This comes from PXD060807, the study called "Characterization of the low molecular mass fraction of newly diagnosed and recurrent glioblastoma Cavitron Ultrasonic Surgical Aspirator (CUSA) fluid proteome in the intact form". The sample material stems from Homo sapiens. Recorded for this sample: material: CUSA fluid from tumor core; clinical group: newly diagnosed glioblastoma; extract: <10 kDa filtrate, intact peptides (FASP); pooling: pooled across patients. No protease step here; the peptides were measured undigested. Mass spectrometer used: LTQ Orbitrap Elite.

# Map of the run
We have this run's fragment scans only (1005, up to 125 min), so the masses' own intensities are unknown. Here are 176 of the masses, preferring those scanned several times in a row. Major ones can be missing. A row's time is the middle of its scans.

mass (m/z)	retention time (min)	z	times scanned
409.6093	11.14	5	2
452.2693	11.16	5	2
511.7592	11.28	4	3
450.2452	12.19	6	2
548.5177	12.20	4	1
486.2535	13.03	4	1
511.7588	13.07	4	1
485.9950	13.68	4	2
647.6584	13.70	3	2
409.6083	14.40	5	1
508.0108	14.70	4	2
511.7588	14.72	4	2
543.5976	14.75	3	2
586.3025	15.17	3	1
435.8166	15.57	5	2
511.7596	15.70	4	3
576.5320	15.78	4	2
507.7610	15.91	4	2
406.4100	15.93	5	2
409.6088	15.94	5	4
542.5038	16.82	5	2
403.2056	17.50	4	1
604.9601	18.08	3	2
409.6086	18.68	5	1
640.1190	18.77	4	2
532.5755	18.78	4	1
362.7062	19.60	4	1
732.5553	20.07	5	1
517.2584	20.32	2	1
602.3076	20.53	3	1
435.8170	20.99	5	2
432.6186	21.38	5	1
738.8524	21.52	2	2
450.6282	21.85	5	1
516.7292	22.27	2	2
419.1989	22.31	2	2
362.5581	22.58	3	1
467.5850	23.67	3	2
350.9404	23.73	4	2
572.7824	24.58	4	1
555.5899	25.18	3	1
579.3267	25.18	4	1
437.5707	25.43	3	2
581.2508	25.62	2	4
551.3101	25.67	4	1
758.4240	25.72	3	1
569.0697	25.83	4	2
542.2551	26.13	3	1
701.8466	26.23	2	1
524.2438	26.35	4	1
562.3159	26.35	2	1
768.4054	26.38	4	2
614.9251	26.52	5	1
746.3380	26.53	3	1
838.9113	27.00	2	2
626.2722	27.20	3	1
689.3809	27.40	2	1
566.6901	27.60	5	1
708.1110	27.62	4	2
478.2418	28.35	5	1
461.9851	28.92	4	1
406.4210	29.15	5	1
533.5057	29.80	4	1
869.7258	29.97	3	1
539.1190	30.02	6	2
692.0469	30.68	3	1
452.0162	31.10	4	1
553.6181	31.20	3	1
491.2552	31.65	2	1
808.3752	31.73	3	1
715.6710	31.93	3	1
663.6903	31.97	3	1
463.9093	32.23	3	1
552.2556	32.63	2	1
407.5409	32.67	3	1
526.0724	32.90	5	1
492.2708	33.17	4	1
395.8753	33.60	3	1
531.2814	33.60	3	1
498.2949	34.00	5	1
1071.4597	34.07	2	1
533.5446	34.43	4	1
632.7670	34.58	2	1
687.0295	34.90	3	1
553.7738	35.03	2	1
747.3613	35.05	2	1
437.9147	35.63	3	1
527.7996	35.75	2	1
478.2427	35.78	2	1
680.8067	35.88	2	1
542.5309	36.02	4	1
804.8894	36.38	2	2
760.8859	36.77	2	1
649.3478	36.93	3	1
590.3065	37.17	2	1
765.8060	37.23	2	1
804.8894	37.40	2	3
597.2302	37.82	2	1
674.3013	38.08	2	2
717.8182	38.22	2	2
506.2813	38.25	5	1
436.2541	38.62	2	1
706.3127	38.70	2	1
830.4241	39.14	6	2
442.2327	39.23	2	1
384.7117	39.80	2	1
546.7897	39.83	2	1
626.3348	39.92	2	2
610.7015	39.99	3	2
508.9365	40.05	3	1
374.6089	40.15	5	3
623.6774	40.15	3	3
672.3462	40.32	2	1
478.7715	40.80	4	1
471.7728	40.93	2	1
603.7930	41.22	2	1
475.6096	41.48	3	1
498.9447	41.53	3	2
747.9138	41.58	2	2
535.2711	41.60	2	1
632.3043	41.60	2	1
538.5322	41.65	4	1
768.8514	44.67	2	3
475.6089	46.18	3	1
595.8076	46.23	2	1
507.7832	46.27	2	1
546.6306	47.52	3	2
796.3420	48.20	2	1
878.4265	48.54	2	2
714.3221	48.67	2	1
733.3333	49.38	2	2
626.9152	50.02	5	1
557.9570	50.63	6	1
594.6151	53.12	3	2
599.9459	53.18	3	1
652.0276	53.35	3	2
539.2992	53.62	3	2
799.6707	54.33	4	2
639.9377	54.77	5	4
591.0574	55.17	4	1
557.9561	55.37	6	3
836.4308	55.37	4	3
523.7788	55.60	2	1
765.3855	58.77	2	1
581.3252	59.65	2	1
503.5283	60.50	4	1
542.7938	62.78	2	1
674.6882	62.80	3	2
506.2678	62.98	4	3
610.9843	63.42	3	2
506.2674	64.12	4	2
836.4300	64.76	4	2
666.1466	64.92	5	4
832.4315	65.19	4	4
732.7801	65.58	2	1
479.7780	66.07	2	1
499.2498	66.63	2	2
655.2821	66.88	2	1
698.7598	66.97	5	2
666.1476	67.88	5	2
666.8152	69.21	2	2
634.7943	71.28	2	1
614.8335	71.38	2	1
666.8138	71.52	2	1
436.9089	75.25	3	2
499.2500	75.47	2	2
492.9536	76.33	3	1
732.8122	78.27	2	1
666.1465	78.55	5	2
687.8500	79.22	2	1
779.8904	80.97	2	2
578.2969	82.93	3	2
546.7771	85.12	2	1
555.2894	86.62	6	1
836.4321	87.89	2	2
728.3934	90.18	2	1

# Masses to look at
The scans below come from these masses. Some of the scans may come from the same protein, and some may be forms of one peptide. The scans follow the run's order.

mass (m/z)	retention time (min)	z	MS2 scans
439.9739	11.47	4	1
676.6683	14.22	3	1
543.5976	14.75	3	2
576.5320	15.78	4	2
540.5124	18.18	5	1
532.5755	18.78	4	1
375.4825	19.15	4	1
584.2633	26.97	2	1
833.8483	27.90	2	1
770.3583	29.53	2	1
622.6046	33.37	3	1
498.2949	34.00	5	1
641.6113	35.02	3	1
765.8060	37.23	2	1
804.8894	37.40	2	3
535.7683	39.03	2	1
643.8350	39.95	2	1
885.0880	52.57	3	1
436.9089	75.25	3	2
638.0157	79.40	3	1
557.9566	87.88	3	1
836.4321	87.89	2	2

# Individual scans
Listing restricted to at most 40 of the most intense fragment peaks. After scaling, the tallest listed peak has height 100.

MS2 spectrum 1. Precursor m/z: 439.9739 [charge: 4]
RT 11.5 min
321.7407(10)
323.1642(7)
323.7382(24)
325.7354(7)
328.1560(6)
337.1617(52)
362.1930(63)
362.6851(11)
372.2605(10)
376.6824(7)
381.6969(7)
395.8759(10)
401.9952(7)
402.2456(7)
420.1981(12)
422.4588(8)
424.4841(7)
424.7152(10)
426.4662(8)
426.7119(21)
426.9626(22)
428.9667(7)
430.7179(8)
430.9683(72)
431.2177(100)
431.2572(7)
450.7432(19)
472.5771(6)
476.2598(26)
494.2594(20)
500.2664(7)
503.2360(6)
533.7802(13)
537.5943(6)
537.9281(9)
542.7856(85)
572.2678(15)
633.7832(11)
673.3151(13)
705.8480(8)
Assignment: KAEDGATPSPSNETPKK (0.90)
Interpreted peaks:
321.7407(10) (?)
323.1642(7) (?)
323.7382(24) (?)
325.7354(7) (?)
328.1560(6) (b7-H2O^2+)
337.1617(52) (b7^2+)
362.1930(63) (y10^3+)
362.6851(11) (?)
372.2605(10) (y3)
376.6824(7) (b8-H2O^2+)
381.6969(7) (?)
395.8759(10) (y11^3+)
401.9952(7) (?)
402.2456(7) (?)
420.1981(12) (b9-H2O^2+)
422.4588(8) (?)
424.4841(7) (?)
424.7152(10) (?)
426.4662(8) (?)
426.7119(21) (?)
426.9626(22) (?)
428.9667(7) (?)
430.7179(8) (?)
430.9683(72) (?)
431.2177(100) (?)
431.2572(7) (?)
450.7432(19) (y8^2+)
472.5771(6) (?)
476.2598(26) (?)
494.2594(20) (y9^2+)
500.2664(7) (?)
503.2360(6) (?)
533.7802(13) (y10-H2O^2+)
537.5943(6) (b16^3+)
537.9281(9) (b16^3+ iso1)
542.7856(85) (y10^2+)
572.2678(15) (b6)
633.7832(11) (b13-H2O^2+)
673.3151(13) (b7)
705.8480(8) (y14-H2O^2+)

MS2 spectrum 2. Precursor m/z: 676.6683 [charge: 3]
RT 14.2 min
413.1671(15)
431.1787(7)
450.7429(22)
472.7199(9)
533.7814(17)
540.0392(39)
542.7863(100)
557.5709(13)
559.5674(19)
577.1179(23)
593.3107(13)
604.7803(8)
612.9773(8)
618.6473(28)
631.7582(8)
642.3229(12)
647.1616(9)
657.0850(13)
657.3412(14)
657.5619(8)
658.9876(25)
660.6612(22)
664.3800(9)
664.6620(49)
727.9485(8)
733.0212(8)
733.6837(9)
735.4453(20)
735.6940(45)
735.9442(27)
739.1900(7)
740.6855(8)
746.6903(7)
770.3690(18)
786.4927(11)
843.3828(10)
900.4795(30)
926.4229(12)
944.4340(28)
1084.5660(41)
Relative to scan 1, this peptide measures about 271.12 Da heavier. Shared peaks include that scan's y8^2+ and y10^2+. Moved by the same mass, divided by the ion's charge: that scan's b6 to 843.38 (b9 here), b7 to 944.43 (b10 here), b7^2+ to 472.72 (b10^2+ here).
Assignment: SSPKAEDGATPSPSNETPKK (0.60)
Interpreted peaks:
413.1671(15) (?)
431.1787(7) (?)
450.7429(22) (y8^2+)
472.7199(9) (b10^2+)
533.7814(17) (y10-H2O^2+)
540.0392(39) (?)
542.7863(100) (y10^2+)
557.5709(13) (?)
559.5674(19) (?)
577.1179(23) (?)
593.3107(13) (y11^2+)
604.7803(8) (b13-NH3^2+)
612.9773(8) (?)
618.6473(28) (y18^3+)
631.7582(8) (?)
642.3229(12) (?)
647.1616(9) (?)
657.0850(13) (?)
657.3412(14) (y13^2+)
657.5619(8) (?)
658.9876(25) (?)
660.6612(22) (?)
664.3800(9) (?)
664.6620(49) (?)
727.9485(8) (?)
733.0212(8) (?)
733.6837(9) (?)
735.4453(20) (?)
735.6940(45) (?)
735.9442(27) (?)
739.1900(7) (?)
740.6855(8) (?)
746.6903(7) (?)
770.3690(18) (y15-H2O^2+)
786.4927(11) (?)
843.3828(10) (b9)
900.4795(30) (y8)
926.4229(12) (b10-H2O)
944.4340(28) (b10)
1084.5660(41) (y10)

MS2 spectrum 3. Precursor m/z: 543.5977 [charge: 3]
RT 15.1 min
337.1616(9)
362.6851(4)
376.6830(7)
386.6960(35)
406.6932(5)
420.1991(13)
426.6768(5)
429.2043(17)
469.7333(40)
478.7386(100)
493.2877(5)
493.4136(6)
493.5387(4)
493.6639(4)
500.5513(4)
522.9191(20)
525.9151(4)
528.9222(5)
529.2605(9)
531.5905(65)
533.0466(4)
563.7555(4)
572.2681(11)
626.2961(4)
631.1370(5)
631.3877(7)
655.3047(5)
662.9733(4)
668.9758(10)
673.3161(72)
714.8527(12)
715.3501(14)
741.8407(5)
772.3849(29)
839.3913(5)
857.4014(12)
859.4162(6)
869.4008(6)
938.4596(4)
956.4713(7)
Compared with scan 1, this peptide measures about 128.10 Da lighter. Recurring here: that scan's b6, b7 and b7^2+. Moved by the same mass, divided by the ion's charge: scan 1's y8^2+ to 386.70 (y7^2+ here), y10^2+ to 478.74 (y9^2+ here).
Assignment: KAEDGATPSPSNETPK (0.90)
Interpreted peaks:
337.1616(9) (b7^2+)
362.6851(4) (?)
376.6830(7) (b8-H2O^2+)
386.6960(35) (y7^2+)
406.6932(5) (?)
420.1991(13) (b9-H2O^2+)
426.6768(5) (?)
429.2043(17) (b9^2+)
469.7333(40) (y9-H2O^2+)
478.7386(100) (y9^2+)
493.2877(5) (?)
493.4136(6) (?)
493.5387(4) (?)
493.6639(4) (?)
500.5513(4) (?)
522.9191(20) (?)
525.9151(4) (?)
528.9222(5) (?)
529.2605(9) (y10^2+)
531.5905(65) (?)
533.0466(4) (?)
563.7555(4) (?)
572.2681(11) (b6)
626.2961(4) (?)
631.1370(5) (?)
631.3877(7) (?)
655.3047(5) (b7-H2O)
662.9733(4) (?)
668.9758(10) (?)
673.3161(72) (b7)
714.8527(12) (?)
715.3501(14) (?)
741.8407(5) (b15^2+)
772.3849(29) (y7)
839.3913(5) (b9-H2O)
857.4014(12) (b9)
859.4162(6) (y8)
869.4008(6) (?)
938.4596(4) (y9-H2O)
956.4713(7) (y9)

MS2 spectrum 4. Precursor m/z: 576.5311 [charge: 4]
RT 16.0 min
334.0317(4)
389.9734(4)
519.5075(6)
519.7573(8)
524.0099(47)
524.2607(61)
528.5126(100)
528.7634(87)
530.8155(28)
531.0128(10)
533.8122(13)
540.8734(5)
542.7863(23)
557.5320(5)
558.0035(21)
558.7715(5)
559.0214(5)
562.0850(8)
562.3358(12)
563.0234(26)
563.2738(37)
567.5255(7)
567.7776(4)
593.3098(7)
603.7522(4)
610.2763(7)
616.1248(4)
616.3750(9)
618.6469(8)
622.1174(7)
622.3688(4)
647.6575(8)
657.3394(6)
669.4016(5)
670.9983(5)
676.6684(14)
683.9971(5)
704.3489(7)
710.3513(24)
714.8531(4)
Assignment: SSTSSPKAEDGATPSPSNETPKK (0.90)
Interpreted peaks:
334.0317(4) (?)
389.9734(4) (?)
519.5075(6) (?)
519.7573(8) (?)
524.0099(47) (?)
524.2607(61) (?)
528.5126(100) (?)
528.7634(87) (?)
530.8155(28) (?)
531.0128(10) (?)
533.8122(13) (?)
540.8734(5) (?)
542.7863(23) (y10^2+)
557.5320(5) (?)
558.0035(21) (?)
558.7715(5) (?)
559.0214(5) (?)
562.0850(8) (?)
562.3358(12) (?)
563.0234(26) (?)
563.2738(37) (?)
567.5255(7) (?)
567.7776(4) (?)
593.3098(7) (y11^2+)
603.7522(4) (?)
610.2763(7) (b13^2+)
616.1248(4) (?)
616.3750(9) (?)
618.6469(8) (y18^3+)
622.1174(7) (?)
622.3688(4) (?)
647.6575(8) (y19^3+)
657.3394(6) (y13^2+)
669.4016(5) (?)
670.9983(5) (?)
676.6684(14) (y20^3+)
683.9971(5) (?)
704.3489(7) (?)
710.3513(24) (y21^3+)
714.8531(4) (y14^2+)

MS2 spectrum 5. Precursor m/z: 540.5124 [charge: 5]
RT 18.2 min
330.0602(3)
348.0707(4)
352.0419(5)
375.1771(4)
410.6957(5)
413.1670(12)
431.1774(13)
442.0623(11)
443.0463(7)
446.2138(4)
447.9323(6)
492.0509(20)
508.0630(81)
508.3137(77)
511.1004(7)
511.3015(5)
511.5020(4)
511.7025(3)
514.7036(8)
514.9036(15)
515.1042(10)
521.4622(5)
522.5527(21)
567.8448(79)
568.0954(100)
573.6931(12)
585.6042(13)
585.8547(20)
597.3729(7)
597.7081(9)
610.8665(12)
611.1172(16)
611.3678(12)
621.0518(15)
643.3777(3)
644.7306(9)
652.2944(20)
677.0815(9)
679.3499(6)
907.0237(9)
Assignment: unknown

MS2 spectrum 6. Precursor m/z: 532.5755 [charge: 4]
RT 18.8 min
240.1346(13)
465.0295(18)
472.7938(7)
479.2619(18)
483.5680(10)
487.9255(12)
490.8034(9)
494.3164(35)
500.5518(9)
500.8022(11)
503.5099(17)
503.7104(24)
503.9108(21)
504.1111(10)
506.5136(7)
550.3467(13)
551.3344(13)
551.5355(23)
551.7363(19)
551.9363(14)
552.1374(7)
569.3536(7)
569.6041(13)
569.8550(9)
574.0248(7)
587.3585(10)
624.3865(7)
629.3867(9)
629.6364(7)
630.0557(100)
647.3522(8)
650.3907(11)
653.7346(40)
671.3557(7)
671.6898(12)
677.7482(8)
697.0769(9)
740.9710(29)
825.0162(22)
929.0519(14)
Assignment: PAAPAAPAPAEKTPVKKKARK (0.90)
Interpreted peaks:
240.1346(13) (b3)
465.0295(18) (?)
472.7938(7) (y18^4+)
479.2619(18) (b6)
483.5680(10) (?)
487.9255(12) (?)
490.8034(9) (?)
494.3164(35) (y13^3+)
500.5518(9) (?)
500.8022(11) (?)
503.5099(17) (?)
503.7104(24) (?)
503.9108(21) (?)
504.1111(10) (?)
506.5136(7) (?)
550.3467(13) (y15^3+)
551.3344(13) (?)
551.5355(23) (?)
551.7363(19) (?)
551.9363(14) (?)
552.1374(7) (?)
569.3536(7) (?)
569.6041(13) (?)
569.8550(9) (?)
574.0248(7) (y16^3+)
587.3585(10) (?)
624.3865(7) (?)
629.3867(9) (?)
629.6364(7) (?)
630.0557(100) (y18^3+)
647.3522(8) (b8)
650.3907(11) (?)
653.7346(40) (y19^3+)
671.3557(7) (?)
671.6898(12) (?)
677.7482(8) (?)
697.0769(9) (?)
740.9710(29) (y13^2+)
825.0162(22) (y15^2+)
929.0519(14) (?)

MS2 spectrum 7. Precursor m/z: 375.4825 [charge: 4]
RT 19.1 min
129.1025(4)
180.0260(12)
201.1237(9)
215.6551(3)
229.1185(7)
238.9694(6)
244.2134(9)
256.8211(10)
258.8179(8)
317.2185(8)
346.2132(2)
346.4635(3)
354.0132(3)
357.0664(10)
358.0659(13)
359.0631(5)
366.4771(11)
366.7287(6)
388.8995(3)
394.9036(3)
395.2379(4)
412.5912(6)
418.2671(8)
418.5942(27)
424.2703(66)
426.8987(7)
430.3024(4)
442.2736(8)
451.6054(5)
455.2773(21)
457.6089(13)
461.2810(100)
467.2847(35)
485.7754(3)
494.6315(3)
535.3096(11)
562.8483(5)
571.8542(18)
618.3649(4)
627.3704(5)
Assignment: VEKNNSRIKLGLK (0.50); else VEKNNSRIKLGIK (0.50)
These differ only by I and L, which have the same mass.
Interpreted peaks, assuming the first:
129.1025(4) (y1-H2O)
180.0260(12) (?)
201.1237(9) (a2)
215.6551(3) (y4^2+)
229.1185(7) (b2)
238.9694(6) (?)
244.2134(9) (?)
256.8211(10) (?)
258.8179(8) (?)
317.2185(8) (y3)
346.2132(2) (?)
346.4635(3) (?)
354.0132(3) (?)
357.0664(10) (?)
358.0659(13) (?)
359.0631(5) (?)
366.4771(11) (?)
366.7287(6) (?)
388.8995(3) (?)
394.9036(3) (b10^3+)
395.2379(4) (b10^3+ iso1)
412.5912(6) (?)
418.2671(8) (?)
418.5942(27) (?)
424.2703(66) (y11^3+)
426.8987(7) (?)
430.3024(4) (y4)
442.2736(8) (?)
451.6054(5) (b12^3+)
455.2773(21) (?)
457.6089(13) (?)
461.2810(100) (?)
467.2847(35) (y12^3+)
485.7754(3) (?)
494.6315(3) (?)
535.3096(11) (b9^2+)
562.8483(5) (y10-H2O^2+)
571.8542(18) (y10^2+)
618.3649(4) (?)
627.3704(5) (?)

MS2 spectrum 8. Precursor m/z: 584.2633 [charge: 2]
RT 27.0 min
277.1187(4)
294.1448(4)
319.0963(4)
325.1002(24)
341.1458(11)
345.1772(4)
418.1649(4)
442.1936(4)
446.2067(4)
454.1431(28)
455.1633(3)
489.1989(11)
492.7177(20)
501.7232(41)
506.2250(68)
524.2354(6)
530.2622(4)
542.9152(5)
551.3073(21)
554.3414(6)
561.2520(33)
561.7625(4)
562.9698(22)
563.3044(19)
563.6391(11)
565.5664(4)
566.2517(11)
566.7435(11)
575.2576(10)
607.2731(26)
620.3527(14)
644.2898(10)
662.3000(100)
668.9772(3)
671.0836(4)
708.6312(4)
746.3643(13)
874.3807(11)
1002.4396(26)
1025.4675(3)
Assignment: KESSETPDQF (0.99)
Interpreted peaks:
277.1187(4) (y2-NH3)
294.1448(4) (y2)
319.0963(4) (?)
325.1002(24) (?)
341.1458(11) (internal PDQ)
345.1772(4) (b3)
418.1649(4) (?)
442.1936(4) (internal TPDQ)
446.2067(4) (?)
454.1431(28) (?)
455.1633(3) (?)
489.1989(11) (y4-NH3)
492.7177(20) (b9-H2O^2+)
501.7232(41) (b9^2+)
506.2250(68) (y4)
524.2354(6) (?)
530.2622(4) (?)
542.9152(5) (?)
551.3073(21) (?)
554.3414(6) (?)
561.2520(33) (b5)
561.7625(4) (?)
562.9698(22) (?)
563.3044(19) (?)
563.6391(11) (?)
565.5664(4) (?)
566.2517(11) (?)
566.7435(11) (?)
575.2576(10) (p-H2O^2+)
607.2731(26) (y5)
620.3527(14) (?)
644.2898(10) (b6-H2O)
662.3000(100) (b6)
668.9772(3) (?)
671.0836(4) (?)
708.6312(4) (?)
746.3643(13) (?)
874.3807(11) (b8)
1002.4396(26) (b9)
1025.4675(3) (?)

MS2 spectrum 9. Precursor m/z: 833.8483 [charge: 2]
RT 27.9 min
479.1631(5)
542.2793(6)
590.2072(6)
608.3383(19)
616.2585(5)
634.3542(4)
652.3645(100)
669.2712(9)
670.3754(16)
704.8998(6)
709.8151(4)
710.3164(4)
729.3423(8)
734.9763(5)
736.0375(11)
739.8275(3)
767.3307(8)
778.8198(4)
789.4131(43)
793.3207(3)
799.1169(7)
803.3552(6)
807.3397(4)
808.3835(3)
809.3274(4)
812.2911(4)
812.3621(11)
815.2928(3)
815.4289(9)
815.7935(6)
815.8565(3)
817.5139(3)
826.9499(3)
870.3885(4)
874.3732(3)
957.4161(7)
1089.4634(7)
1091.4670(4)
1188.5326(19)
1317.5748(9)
Assignment: MEVEDNRSQVETDD (0.90)
Interpreted peaks:
479.1631(5) (y4)
542.2793(6) (?)
590.2072(6) (?)
608.3383(19) (?)
616.2585(5) (?)
634.3542(4) (?)
652.3645(100) (?)
669.2712(9) (?)
670.3754(16) (?)
704.8998(6) (?)
709.8151(4) (b12^2+)
710.3164(4) (b12^2+ iso1)
729.3423(8) (?)
734.9763(5) (?)
736.0375(11) (?)
739.8275(3) (?)
767.3307(8) (b13^2+)
778.8198(4) (?)
789.4131(43) (?)
793.3207(3) (y7)
799.1169(7) (?)
803.3552(6) (?)
807.3397(4) (?)
808.3835(3) (?)
809.3274(4) (?)
812.2911(4) (?)
812.3621(11) (?)
815.2928(3) (?)
815.4289(9) (?)
815.7935(6) (?)
815.8565(3) (?)
817.5139(3) (?)
826.9499(3) (?)
870.3885(4) (?)
874.3732(3) (b7)
957.4161(7) (?)
1089.4634(7) (b9)
1091.4670(4) (?)
1188.5326(19) (b10)
1317.5748(9) (b11)

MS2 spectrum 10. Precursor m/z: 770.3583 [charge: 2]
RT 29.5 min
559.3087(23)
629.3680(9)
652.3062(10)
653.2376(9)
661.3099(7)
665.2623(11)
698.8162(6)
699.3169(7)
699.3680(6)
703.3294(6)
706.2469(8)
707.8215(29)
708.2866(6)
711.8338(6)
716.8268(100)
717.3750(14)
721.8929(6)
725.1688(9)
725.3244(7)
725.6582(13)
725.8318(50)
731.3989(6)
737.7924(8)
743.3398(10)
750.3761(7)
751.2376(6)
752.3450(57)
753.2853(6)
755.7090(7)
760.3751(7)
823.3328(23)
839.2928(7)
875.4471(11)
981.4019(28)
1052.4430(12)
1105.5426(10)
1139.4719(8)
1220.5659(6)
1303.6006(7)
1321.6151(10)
Assignment: IVTSSAGTGTTEDTEA (0.99)
Interpreted peaks:
559.3087(23) (b6)
629.3680(9) (?)
652.3062(10) (?)
653.2376(9) (?)
661.3099(7) (?)
665.2623(11) (y6)
698.8162(6) (?)
699.3169(7) (?)
699.3680(6) (b8-H2O)
703.3294(6) (?)
706.2469(8) (?)
707.8215(29) (?)
708.2866(6) (?)
711.8338(6) (?)
716.8268(100) (?)
717.3750(14) (b8)
721.8929(6) (?)
725.1688(9) (?)
725.3244(7) (?)
725.6582(13) (?)
725.8318(50) (?)
731.3989(6) (?)
737.7924(8) (?)
743.3398(10) (?)
750.3761(7) (?)
751.2376(6) (?)
752.3450(57) (?)
753.2853(6) (?)
755.7090(7) (?)
760.3751(7) (?)
823.3328(23) (y8)
839.2928(7) (?)
875.4471(11) (b10)
981.4019(28) (y10)
1052.4430(12) (y11)
1105.5426(10) (b12)
1139.4719(8) (y12)
1220.5659(6) (b13)
1303.6006(7) (b14-H2O)
1321.6151(10) (b14)

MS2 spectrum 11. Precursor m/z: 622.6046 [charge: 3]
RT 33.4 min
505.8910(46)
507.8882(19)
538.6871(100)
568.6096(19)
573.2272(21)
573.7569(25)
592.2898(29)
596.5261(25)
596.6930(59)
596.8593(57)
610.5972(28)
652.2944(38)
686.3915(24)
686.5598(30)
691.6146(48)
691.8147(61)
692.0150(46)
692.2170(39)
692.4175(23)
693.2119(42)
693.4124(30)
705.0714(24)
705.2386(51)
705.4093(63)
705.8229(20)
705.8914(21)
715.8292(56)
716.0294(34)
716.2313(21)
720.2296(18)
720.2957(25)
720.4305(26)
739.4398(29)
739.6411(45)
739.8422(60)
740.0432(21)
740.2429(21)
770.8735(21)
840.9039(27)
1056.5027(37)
Assignment: YTEHQVVSSDFNSDTH (0.60)
Interpreted peaks:
505.8910(46) (?)
507.8882(19) (?)
538.6871(100) (?)
568.6096(19) (?)
573.2272(21) (y5)
573.7569(25) (b10^2+)
592.2898(29) (?)
596.5261(25) (?)
596.6930(59) (?)
596.8593(57) (?)
610.5972(28) (?)
652.2944(38) (?)
686.3915(24) (?)
686.5598(30) (?)
691.6146(48) (?)
691.8147(61) (?)
692.0150(46) (?)
692.2170(39) (?)
692.4175(23) (?)
693.2119(42) (?)
693.4124(30) (?)
705.0714(24) (?)
705.2386(51) (?)
705.4093(63) (?)
705.8229(20) (?)
705.8914(21) (?)
715.8292(56) (?)
716.0294(34) (?)
716.2313(21) (?)
720.2296(18) (?)
720.2957(25) (y6)
720.4305(26) (?)
739.4398(29) (?)
739.6411(45) (?)
739.8422(60) (?)
740.0432(21) (?)
740.2429(21) (?)
770.8735(21) (?)
840.9039(27) (?)
1056.5027(37) (?)

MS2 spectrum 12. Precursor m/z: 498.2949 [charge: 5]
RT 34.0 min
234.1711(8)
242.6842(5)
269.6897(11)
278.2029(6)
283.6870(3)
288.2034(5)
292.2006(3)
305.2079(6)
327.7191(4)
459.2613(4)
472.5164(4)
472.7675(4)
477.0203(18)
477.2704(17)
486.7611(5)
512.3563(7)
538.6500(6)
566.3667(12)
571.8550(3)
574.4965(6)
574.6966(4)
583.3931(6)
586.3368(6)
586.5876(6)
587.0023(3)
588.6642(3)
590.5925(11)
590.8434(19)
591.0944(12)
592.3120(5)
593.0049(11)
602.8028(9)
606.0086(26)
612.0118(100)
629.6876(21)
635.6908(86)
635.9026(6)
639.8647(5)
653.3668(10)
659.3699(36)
Assignment: KKALAAAGYDVEKNNSRIKLGLK (0.45); else KKALAAAGYDVEKNNSRIKLGIK (0.45)
These differ only by I and L, which have the same mass.
Interpreted peaks, assuming the first:
234.1711(8) (?)
242.6842(5) (?)
269.6897(11) (?)
278.2029(6) (?)
283.6870(3) (b6-NH3^2+)
288.2034(5) (?)
292.2006(3) (b6^2+)
305.2079(6) (?)
327.7191(4) (b7^2+)
459.2613(4) (?)
472.5164(4) (?)
472.7675(4) (?)
477.0203(18) (?)
477.2704(17) (?)
486.7611(5) (b10-NH3^2+)
512.3563(7) (b5)
538.6500(6) (y14^3+)
566.3667(12) (b6-NH3)
571.8550(3) (y10^2+)
574.4965(6) (?)
574.6966(4) (?)
583.3931(6) (b6)
586.3368(6) (?)
586.5876(6) (?)
587.0023(3) (?)
588.6642(3) (?)
590.5925(11) (?)
590.8434(19) (?)
591.0944(12) (?)
592.3120(5) (?)
593.0049(11) (y15^3+)
602.8028(9) (?)
606.0086(26) (?)
612.0118(100) (y16^3+)
629.6876(21) (?)
635.6908(86) (y17^3+)
635.9026(6) (y11^2+)
639.8647(5) (?)
653.3668(10) (?)
659.3699(36) (y18^3+)

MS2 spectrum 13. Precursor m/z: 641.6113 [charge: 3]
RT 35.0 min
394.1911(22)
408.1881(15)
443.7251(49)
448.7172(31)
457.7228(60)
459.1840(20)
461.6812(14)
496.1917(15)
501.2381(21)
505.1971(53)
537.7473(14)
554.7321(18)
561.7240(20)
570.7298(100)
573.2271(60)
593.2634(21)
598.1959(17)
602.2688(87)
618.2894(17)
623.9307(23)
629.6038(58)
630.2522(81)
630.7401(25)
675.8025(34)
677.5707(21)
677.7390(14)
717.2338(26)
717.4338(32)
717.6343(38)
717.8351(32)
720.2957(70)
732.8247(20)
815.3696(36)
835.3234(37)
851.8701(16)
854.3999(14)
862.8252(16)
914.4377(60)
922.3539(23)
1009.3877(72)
Assignment: GYTEHQVVSSDFNSDTH (0.99)
Interpreted peaks:
394.1911(22) (?)
408.1881(15) (b7^2+)
443.7251(49) (?)
448.7172(31) (b8-H2O^2+)
457.7228(60) (b8^2+)
459.1840(20) (y4)
461.6812(14) (y8^2+)
496.1917(15) (y9-H2O^2+)
501.2381(21) (b9^2+)
505.1971(53) (y9^2+)
537.7473(14) (?)
554.7321(18) (y10^2+)
561.7240(20) (?)
570.7298(100) (?)
573.2271(60) (y5)
593.2634(21) (b11-H2O^2+)
598.1959(17) (?)
602.2688(87) (b11^2+)
618.2894(17) (?)
623.9307(23) (?)
629.6038(58) (?)
630.2522(81) (?)
630.7401(25) (?)
675.8025(34) (b12^2+)
677.5707(21) (?)
677.7390(14) (?)
717.2338(26) (?)
717.4338(32) (?)
717.6343(38) (?)
717.8351(32) (?)
720.2957(70) (y6)
732.8247(20) (b13^2+)
815.3696(36) (b7)
835.3234(37) (y7)
851.8701(16) (y15^2+)
854.3999(14) (?)
862.8252(16) (?)
914.4377(60) (b8)
922.3539(23) (y8)
1009.3877(72) (y9)

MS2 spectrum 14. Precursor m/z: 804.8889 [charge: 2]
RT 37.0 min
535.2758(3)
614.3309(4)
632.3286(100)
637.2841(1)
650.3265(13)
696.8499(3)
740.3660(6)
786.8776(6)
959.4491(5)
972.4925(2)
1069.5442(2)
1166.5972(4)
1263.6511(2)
Assignment: (ac)-SSEPPPPPQPPTHQA (0.99)
Interpreted peaks:
535.2758(3) (y10^2+)
614.3309(4) (internal PPPPPQ)
632.3286(100) (y12^2+)
637.2841(1) (b6)
650.3265(13) (y6)
696.8499(3) (y13^2+)
740.3660(6) (y14^2+)
786.8776(6) (?)
959.4491(5) (b9)
972.4925(2) (y9)
1069.5442(2) (y10)
1166.5972(4) (y11)
1263.6511(2) (y12)

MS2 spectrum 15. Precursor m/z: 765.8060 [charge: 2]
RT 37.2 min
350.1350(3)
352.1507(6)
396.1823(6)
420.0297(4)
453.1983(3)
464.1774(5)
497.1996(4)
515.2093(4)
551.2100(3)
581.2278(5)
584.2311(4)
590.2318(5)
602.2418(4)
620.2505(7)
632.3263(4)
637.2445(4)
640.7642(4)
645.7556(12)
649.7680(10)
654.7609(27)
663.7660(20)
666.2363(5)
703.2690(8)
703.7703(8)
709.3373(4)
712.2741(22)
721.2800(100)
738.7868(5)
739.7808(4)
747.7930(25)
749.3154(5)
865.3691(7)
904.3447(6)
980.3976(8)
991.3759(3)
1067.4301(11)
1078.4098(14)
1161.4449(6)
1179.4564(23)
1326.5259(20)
Assignment: SDFNSDTHSSTFDA (0.99)
Interpreted peaks:
350.1350(3) (b3)
352.1507(6) (y3)
396.1823(6) (?)
420.0297(4) (?)
453.1983(3) (y4)
464.1774(5) (b4)
497.1996(4) (?)
515.2093(4) (?)
551.2100(3) (b5)
581.2278(5) (b11-H2O^2+)
584.2311(4) (?)
590.2318(5) (b11^2+)
602.2418(4) (?)
620.2505(7) (?)
632.3263(4) (?)
637.2445(4) (?)
640.7642(4) (?)
645.7556(12) (?)
649.7680(10) (?)
654.7609(27) (b12-H2O^2+)
663.7660(20) (b12^2+)
666.2363(5) (b6)
703.2690(8) (?)
703.7703(8) (?)
709.3373(4) (?)
712.2741(22) (b13-H2O^2+)
721.2800(100) (b13^2+)
738.7868(5) (?)
739.7808(4) (?)
747.7930(25) (?)
749.3154(5) (?)
865.3691(7) (y8)
904.3447(6) (b8)
980.3976(8) (y9)
991.3759(3) (b9)
1067.4301(11) (y10)
1078.4098(14) (b10)
1161.4449(6) (b11-H2O)
1179.4564(23) (b11)
1326.5259(20) (b12)

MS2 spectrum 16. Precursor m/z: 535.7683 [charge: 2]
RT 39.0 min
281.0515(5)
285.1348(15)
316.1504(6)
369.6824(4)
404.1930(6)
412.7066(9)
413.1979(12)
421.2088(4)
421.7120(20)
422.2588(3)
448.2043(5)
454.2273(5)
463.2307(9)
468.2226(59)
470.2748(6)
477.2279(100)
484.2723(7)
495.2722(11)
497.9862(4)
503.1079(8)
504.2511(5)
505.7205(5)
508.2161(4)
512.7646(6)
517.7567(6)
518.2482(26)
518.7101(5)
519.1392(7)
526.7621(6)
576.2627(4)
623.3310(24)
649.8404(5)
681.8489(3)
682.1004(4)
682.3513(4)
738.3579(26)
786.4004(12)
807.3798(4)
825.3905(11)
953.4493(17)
Assignment: FHPLGADSQV (0.99)
Interpreted peaks:
281.0515(5) (?)
285.1348(15) (b2)
316.1504(6) (y3-NH3)
369.6824(4) (b7^2+)
404.1930(6) (b8-H2O^2+)
412.7066(9) (?)
413.1979(12) (b8^2+)
421.2088(4) (?)
421.7120(20) (?)
422.2588(3) (?)
448.2043(5) (y4)
454.2273(5) (internal PLGAD)
463.2307(9) (?)
468.2226(59) (b9-H2O^2+)
470.2748(6) (?)
477.2279(100) (b9^2+)
484.2723(7) (?)
495.2722(11) (b4)
497.9862(4) (?)
503.1079(8) (?)
504.2511(5) (?)
505.7205(5) (?)
508.2161(4) (?)
512.7646(6) (?)
517.7567(6) (?)
518.2482(26) (?)
518.7101(5) (?)
519.1392(7) (?)
526.7621(6) (p-H2O^2+)
576.2627(4) (y6)
623.3310(24) (b6)
649.8404(5) (?)
681.8489(3) (?)
682.1004(4) (?)
682.3513(4) (?)
738.3579(26) (b7)
786.4004(12) (y8)
807.3798(4) (b8-H2O)
825.3905(11) (b8)
953.4493(17) (b9)

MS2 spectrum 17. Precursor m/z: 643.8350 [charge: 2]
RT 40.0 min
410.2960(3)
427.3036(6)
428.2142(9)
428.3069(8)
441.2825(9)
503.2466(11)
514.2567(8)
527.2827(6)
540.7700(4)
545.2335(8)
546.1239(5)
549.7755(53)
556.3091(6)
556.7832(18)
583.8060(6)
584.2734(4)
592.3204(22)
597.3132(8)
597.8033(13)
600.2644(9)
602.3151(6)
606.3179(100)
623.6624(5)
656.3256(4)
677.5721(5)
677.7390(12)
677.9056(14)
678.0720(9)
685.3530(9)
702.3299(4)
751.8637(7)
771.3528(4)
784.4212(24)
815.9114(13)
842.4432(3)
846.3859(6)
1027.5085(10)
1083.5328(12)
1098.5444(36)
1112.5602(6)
Assignment: KVNVDEVGGEALG (0.99)
Interpreted peaks:
410.2960(3) (?)
427.3036(6) (?)
428.2142(9) (y5-H2O)
428.3069(8) (?)
441.2825(9) (b4)
503.2466(11) (y6)
514.2567(8) (b10^2+)
527.2827(6) (?)
540.7700(4) (b11-H2O^2+)
545.2335(8) (?)
546.1239(5) (?)
549.7755(53) (b11^2+)
556.3091(6) (b5)
556.7832(18) (?)
583.8060(6) (?)
584.2734(4) (?)
592.3204(22) (?)
597.3132(8) (b12-H2O^2+)
597.8033(13) (b12-NH3^2+)
600.2644(9) (?)
602.3151(6) (y7)
606.3179(100) (b12^2+)
623.6624(5) (?)
656.3256(4) (?)
677.5721(5) (?)
677.7390(12) (?)
677.9056(14) (?)
678.0720(9) (?)
685.3530(9) (b6)
702.3299(4) (?)
751.8637(7) (?)
771.3528(4) (?)
784.4212(24) (b7)
815.9114(13) (?)
842.4432(3) (?)
846.3859(6) (y9)
1027.5085(10) (b10)
1083.5328(12) (?)
1098.5444(36) (b11)
1112.5602(6) (?)

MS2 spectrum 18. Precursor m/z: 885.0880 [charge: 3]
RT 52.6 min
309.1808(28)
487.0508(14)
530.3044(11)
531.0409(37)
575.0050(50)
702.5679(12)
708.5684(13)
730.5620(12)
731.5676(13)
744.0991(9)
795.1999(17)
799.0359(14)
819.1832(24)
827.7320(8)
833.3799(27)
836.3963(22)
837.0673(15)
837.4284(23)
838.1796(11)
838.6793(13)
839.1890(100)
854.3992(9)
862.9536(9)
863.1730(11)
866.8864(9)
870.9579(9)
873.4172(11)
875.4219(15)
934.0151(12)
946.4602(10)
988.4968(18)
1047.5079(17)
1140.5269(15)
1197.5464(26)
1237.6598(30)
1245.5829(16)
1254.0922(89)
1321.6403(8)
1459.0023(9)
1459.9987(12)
Assignment: LVNKESSETPDQFMTADETRNLQ (0.90)
Interpreted peaks:
309.1808(28) (?)
487.0508(14) (?)
530.3044(11) (y4)
531.0409(37) (?)
575.0050(50) (?)
702.5679(12) (?)
708.5684(13) (?)
730.5620(12) (?)
731.5676(13) (?)
744.0991(9) (?)
795.1999(17) (?)
799.0359(14) (?)
819.1832(24) (?)
827.7320(8) (?)
833.3799(27) (y14^2+)
836.3963(22) (?)
837.0673(15) (?)
837.4284(23) (?)
838.1796(11) (?)
838.6793(13) (?)
839.1890(100) (?)
854.3992(9) (b15^2+)
862.9536(9) (?)
863.1730(11) (?)
866.8864(9) (?)
870.9579(9) (?)
873.4172(11) (?)
875.4219(15) (y7)
934.0151(12) (?)
946.4602(10) (y8)
988.4968(18) (b9)
1047.5079(17) (y9)
1140.5269(15) (b20^2+)
1197.5464(26) (b21^2+)
1237.6598(30) (?)
1245.5829(16) (b22-NH3^2+)
1254.0922(89) (b22^2+)
1321.6403(8) (?)
1459.0023(9) (?)
1459.9987(12) (?)

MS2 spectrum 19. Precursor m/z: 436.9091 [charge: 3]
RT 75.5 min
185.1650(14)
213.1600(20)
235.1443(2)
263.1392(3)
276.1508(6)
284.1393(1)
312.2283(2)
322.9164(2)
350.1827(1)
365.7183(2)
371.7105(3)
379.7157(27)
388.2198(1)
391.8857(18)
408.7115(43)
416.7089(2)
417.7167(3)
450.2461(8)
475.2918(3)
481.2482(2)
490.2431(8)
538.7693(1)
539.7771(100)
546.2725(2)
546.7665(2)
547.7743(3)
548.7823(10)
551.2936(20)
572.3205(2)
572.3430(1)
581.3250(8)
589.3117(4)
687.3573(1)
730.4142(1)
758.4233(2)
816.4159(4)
Assignment: not identified

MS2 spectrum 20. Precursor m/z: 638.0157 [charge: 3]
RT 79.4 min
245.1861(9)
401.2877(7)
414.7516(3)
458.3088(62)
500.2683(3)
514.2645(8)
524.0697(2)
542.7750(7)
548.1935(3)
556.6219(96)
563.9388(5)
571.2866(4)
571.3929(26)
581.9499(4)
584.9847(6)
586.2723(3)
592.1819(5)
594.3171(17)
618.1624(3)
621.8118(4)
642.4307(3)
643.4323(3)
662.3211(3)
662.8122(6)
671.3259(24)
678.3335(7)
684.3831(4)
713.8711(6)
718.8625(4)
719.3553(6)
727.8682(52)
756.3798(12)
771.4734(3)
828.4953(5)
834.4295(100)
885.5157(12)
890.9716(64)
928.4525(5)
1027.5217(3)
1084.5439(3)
Assignment: WGKVNVDEVGGEALGRLL (0.99)
Interpreted peaks:
245.1861(9) (y2)
401.2877(7) (y3)
414.7516(3) (y8^2+)
458.3088(62) (y4)
500.2683(3) (?)
514.2645(8) (b9^2+)
524.0697(2) (?)
542.7750(7) (b10^2+)
548.1935(3) (?)
556.6219(96) (?)
563.9388(5) (?)
571.2866(4) (b11^2+)
571.3929(26) (y5)
581.9499(4) (?)
584.9847(6) (?)
586.2723(3) (?)
592.1819(5) (?)
594.3171(17) (?)
618.1624(3) (?)
621.8118(4) (?)
642.4307(3) (y6)
643.4323(3) (?)
662.3211(3) (b13-H2O^2+)
662.8122(6) (b13-NH3^2+)
671.3259(24) (b13^2+)
678.3335(7) (?)
684.3831(4) (b6)
713.8711(6) (?)
718.8625(4) (b14-H2O^2+)
719.3553(6) (b14-NH3^2+)
727.8682(52) (b14^2+)
756.3798(12) (b15^2+)
771.4734(3) (y7)
828.4953(5) (y8)
834.4295(100) (b16^2+)
885.5157(12) (y9)
890.9716(64) (b17^2+)
928.4525(5) (b8)
1027.5217(3) (b9)
1084.5439(3) (b10)

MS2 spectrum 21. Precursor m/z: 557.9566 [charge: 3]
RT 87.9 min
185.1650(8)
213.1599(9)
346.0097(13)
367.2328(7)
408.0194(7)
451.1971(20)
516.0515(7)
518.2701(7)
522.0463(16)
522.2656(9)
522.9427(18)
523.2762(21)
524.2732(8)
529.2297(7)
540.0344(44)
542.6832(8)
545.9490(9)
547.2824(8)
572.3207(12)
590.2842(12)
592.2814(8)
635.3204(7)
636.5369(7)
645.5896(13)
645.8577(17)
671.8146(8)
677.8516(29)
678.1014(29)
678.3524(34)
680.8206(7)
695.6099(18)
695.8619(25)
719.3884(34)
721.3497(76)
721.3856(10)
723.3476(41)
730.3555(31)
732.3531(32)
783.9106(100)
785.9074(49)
Assignment: LVVYPWTQRFFES (0.99)
Interpreted peaks:
185.1650(8) (a2)
213.1599(9) (b2)
346.0097(13) (?)
367.2328(7) (?)
408.0194(7) (?)
451.1971(20) (?)
516.0515(7) (?)
518.2701(7) (?)
522.0463(16) (?)
522.2656(9) (?)
522.9427(18) (?)
523.2762(21) (?)
524.2732(8) (?)
529.2297(7) (y4)
540.0344(44) (?)
542.6832(8) (?)
545.9490(9) (?)
547.2824(8) (?)
572.3207(12) (b9^2+)
590.2842(12) (y9-H2O^2+)
592.2814(8) (?)
635.3204(7) (?)
636.5369(7) (?)
645.5896(13) (?)
645.8577(17) (b10^2+)
671.8146(8) (y10-H2O^2+)
677.8516(29) (?)
678.1014(29) (?)
678.3524(34) (?)
680.8206(7) (y10^2+)
695.6099(18) (?)
695.8619(25) (?)
719.3884(34) (b11^2+)
721.3497(76) (y11-H2O^2+)
721.3856(10) (?)
723.3476(41) (?)
730.3555(31) (y11^2+)
732.3531(32) (?)
783.9106(100) (b12^2+)
785.9074(49) (?)

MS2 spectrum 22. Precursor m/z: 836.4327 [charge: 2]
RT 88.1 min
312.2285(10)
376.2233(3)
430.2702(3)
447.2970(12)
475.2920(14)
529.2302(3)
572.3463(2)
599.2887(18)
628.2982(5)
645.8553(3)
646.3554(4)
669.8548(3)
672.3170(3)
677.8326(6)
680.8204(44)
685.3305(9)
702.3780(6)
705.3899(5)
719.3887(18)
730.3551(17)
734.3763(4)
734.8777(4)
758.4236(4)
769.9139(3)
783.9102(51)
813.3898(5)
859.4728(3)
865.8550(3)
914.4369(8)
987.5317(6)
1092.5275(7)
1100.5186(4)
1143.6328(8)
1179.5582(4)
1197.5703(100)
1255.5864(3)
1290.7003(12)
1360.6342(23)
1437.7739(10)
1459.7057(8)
The same neutral mass as scan 21, in a different charge state and at about the same time. Recurring here: that scan's b10^2+, b11^2+, b12^2+, y4, y10^2+ and y11^2+.
Assignment: LVVYPWTQRFFES (0.99)
Interpreted peaks:
312.2285(10) (b3)
376.2233(3) (?)
430.2702(3) (?)
447.2970(12) (a4)
475.2920(14) (b4)
529.2302(3) (y4)
572.3463(2) (b5)
599.2887(18) (y9^2+)
628.2982(5) (?)
645.8553(3) (b10^2+)
646.3554(4) (b10^2+ iso1)
669.8548(3) (?)
672.3170(3) (?)
677.8326(6) (?)
680.8204(44) (y10^2+)
685.3305(9) (y5)
702.3780(6) (?)
705.3899(5) (?)
719.3887(18) (b11^2+)
730.3551(17) (y11^2+)
734.3763(4) (?)
734.8777(4) (?)
758.4236(4) (b6)
769.9139(3) (?)
783.9102(51) (b12^2+)
813.3898(5) (y6)
859.4728(3) (b7)
865.8550(3) (?)
914.4369(8) (y7)
987.5317(6) (b8)
1092.5275(7) (?)
1100.5186(4) (y8)
1143.6328(8) (b9)
1179.5582(4) (y9-H2O)
1197.5703(100) (y9)
1255.5864(3) (?)
1290.7003(12) (b10)
1360.6342(23) (y10)
1437.7739(10) (b11)
1459.7057(8) (y11)

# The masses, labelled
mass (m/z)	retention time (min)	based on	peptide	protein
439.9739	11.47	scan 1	KAEDGATPSPSNETPKK	MARCKS
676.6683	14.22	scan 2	SSPKAEDGATPSPSNETPKK (uncertain)	MARCKS, if the peptide is right
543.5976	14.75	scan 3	KAEDGATPSPSNETPK	MARCKS
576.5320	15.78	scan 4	SSTSSPKAEDGATPSPSNETPKK	MARCKS
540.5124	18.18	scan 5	not assigned	-
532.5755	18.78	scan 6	PAAPAAPAPAEKTPVKKKARK	H1-4
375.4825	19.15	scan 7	VEKNNSRIKLGLK (I or L uncertain)	H1-4 (or a close relative)
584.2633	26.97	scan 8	KESSETPDQF	CD44
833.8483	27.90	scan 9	MEVEDNRSQVETDD	AQP4
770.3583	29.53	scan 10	IVTSSAGTGTTEDTEA	SARNP
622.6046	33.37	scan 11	YTEHQVVSSDFNSDTH (uncertain)	GAPDH, if the peptide is right
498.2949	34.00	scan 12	KKALAAAGYDVEKNNSRIKLGLK (I or L uncertain)	H1-4 (or a close relative)
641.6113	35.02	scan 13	GYTEHQVVSSDFNSDTH	GAPDH
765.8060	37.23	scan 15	SDFNSDTHSSTFDA	GAPDH
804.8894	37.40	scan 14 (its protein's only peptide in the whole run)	(ac)-SSEPPPPPQPPTHQA	CARHSP1 (rests on one peptide)
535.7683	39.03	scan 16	FHPLGADSQV	SLC2A1
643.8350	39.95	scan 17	KVNVDEVGGEALG	HBB (or a close relative)
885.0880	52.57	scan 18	LVNKESSETPDQFMTADETRNLQ	CD44
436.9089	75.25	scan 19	not assigned	-
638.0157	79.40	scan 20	WGKVNVDEVGGEALGRLL	HBB (or a close relative)
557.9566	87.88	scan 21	LVVYPWTQRFFES	HBB (or a close relative)
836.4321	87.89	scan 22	LVVYPWTQRFFES	HBB (or a close relative)

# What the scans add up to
- Scans 1, 3 and 4: 3 peptides of Myristoylated alanine-rich C-kinase substrate (MARCKS, P29966). These scans cover residues 131-153 of its 332 residues. Scan 2 may belong here too.
- Scans 6, 7 and 12: 3 peptides of Histone H1.4 (H1-4, P10412). These scans cover residues 6-26 and 63-85 of its 219 residues. 2 of the peptides could also come from a close relative.
- Scans 8 and 18: 2 peptides of CD44 antigen (CD44, P16070). These scans cover residues 712-734 of its 742 residues.
- Scans 13 and 15: 2 peptides of Glyceraldehyde-3-phosphate dehydrogenase (GAPDH, P04406). These scans cover residues 275-297 of its 335 residues. Scan 11 may belong here too.
- Scans 17, 20, 21 and 22: 3 peptides of Hemoglobin subunit beta (HBB, P68871). These scans cover residues 16-45 of its 147 residues. 1 of the peptides could also come from a close relative.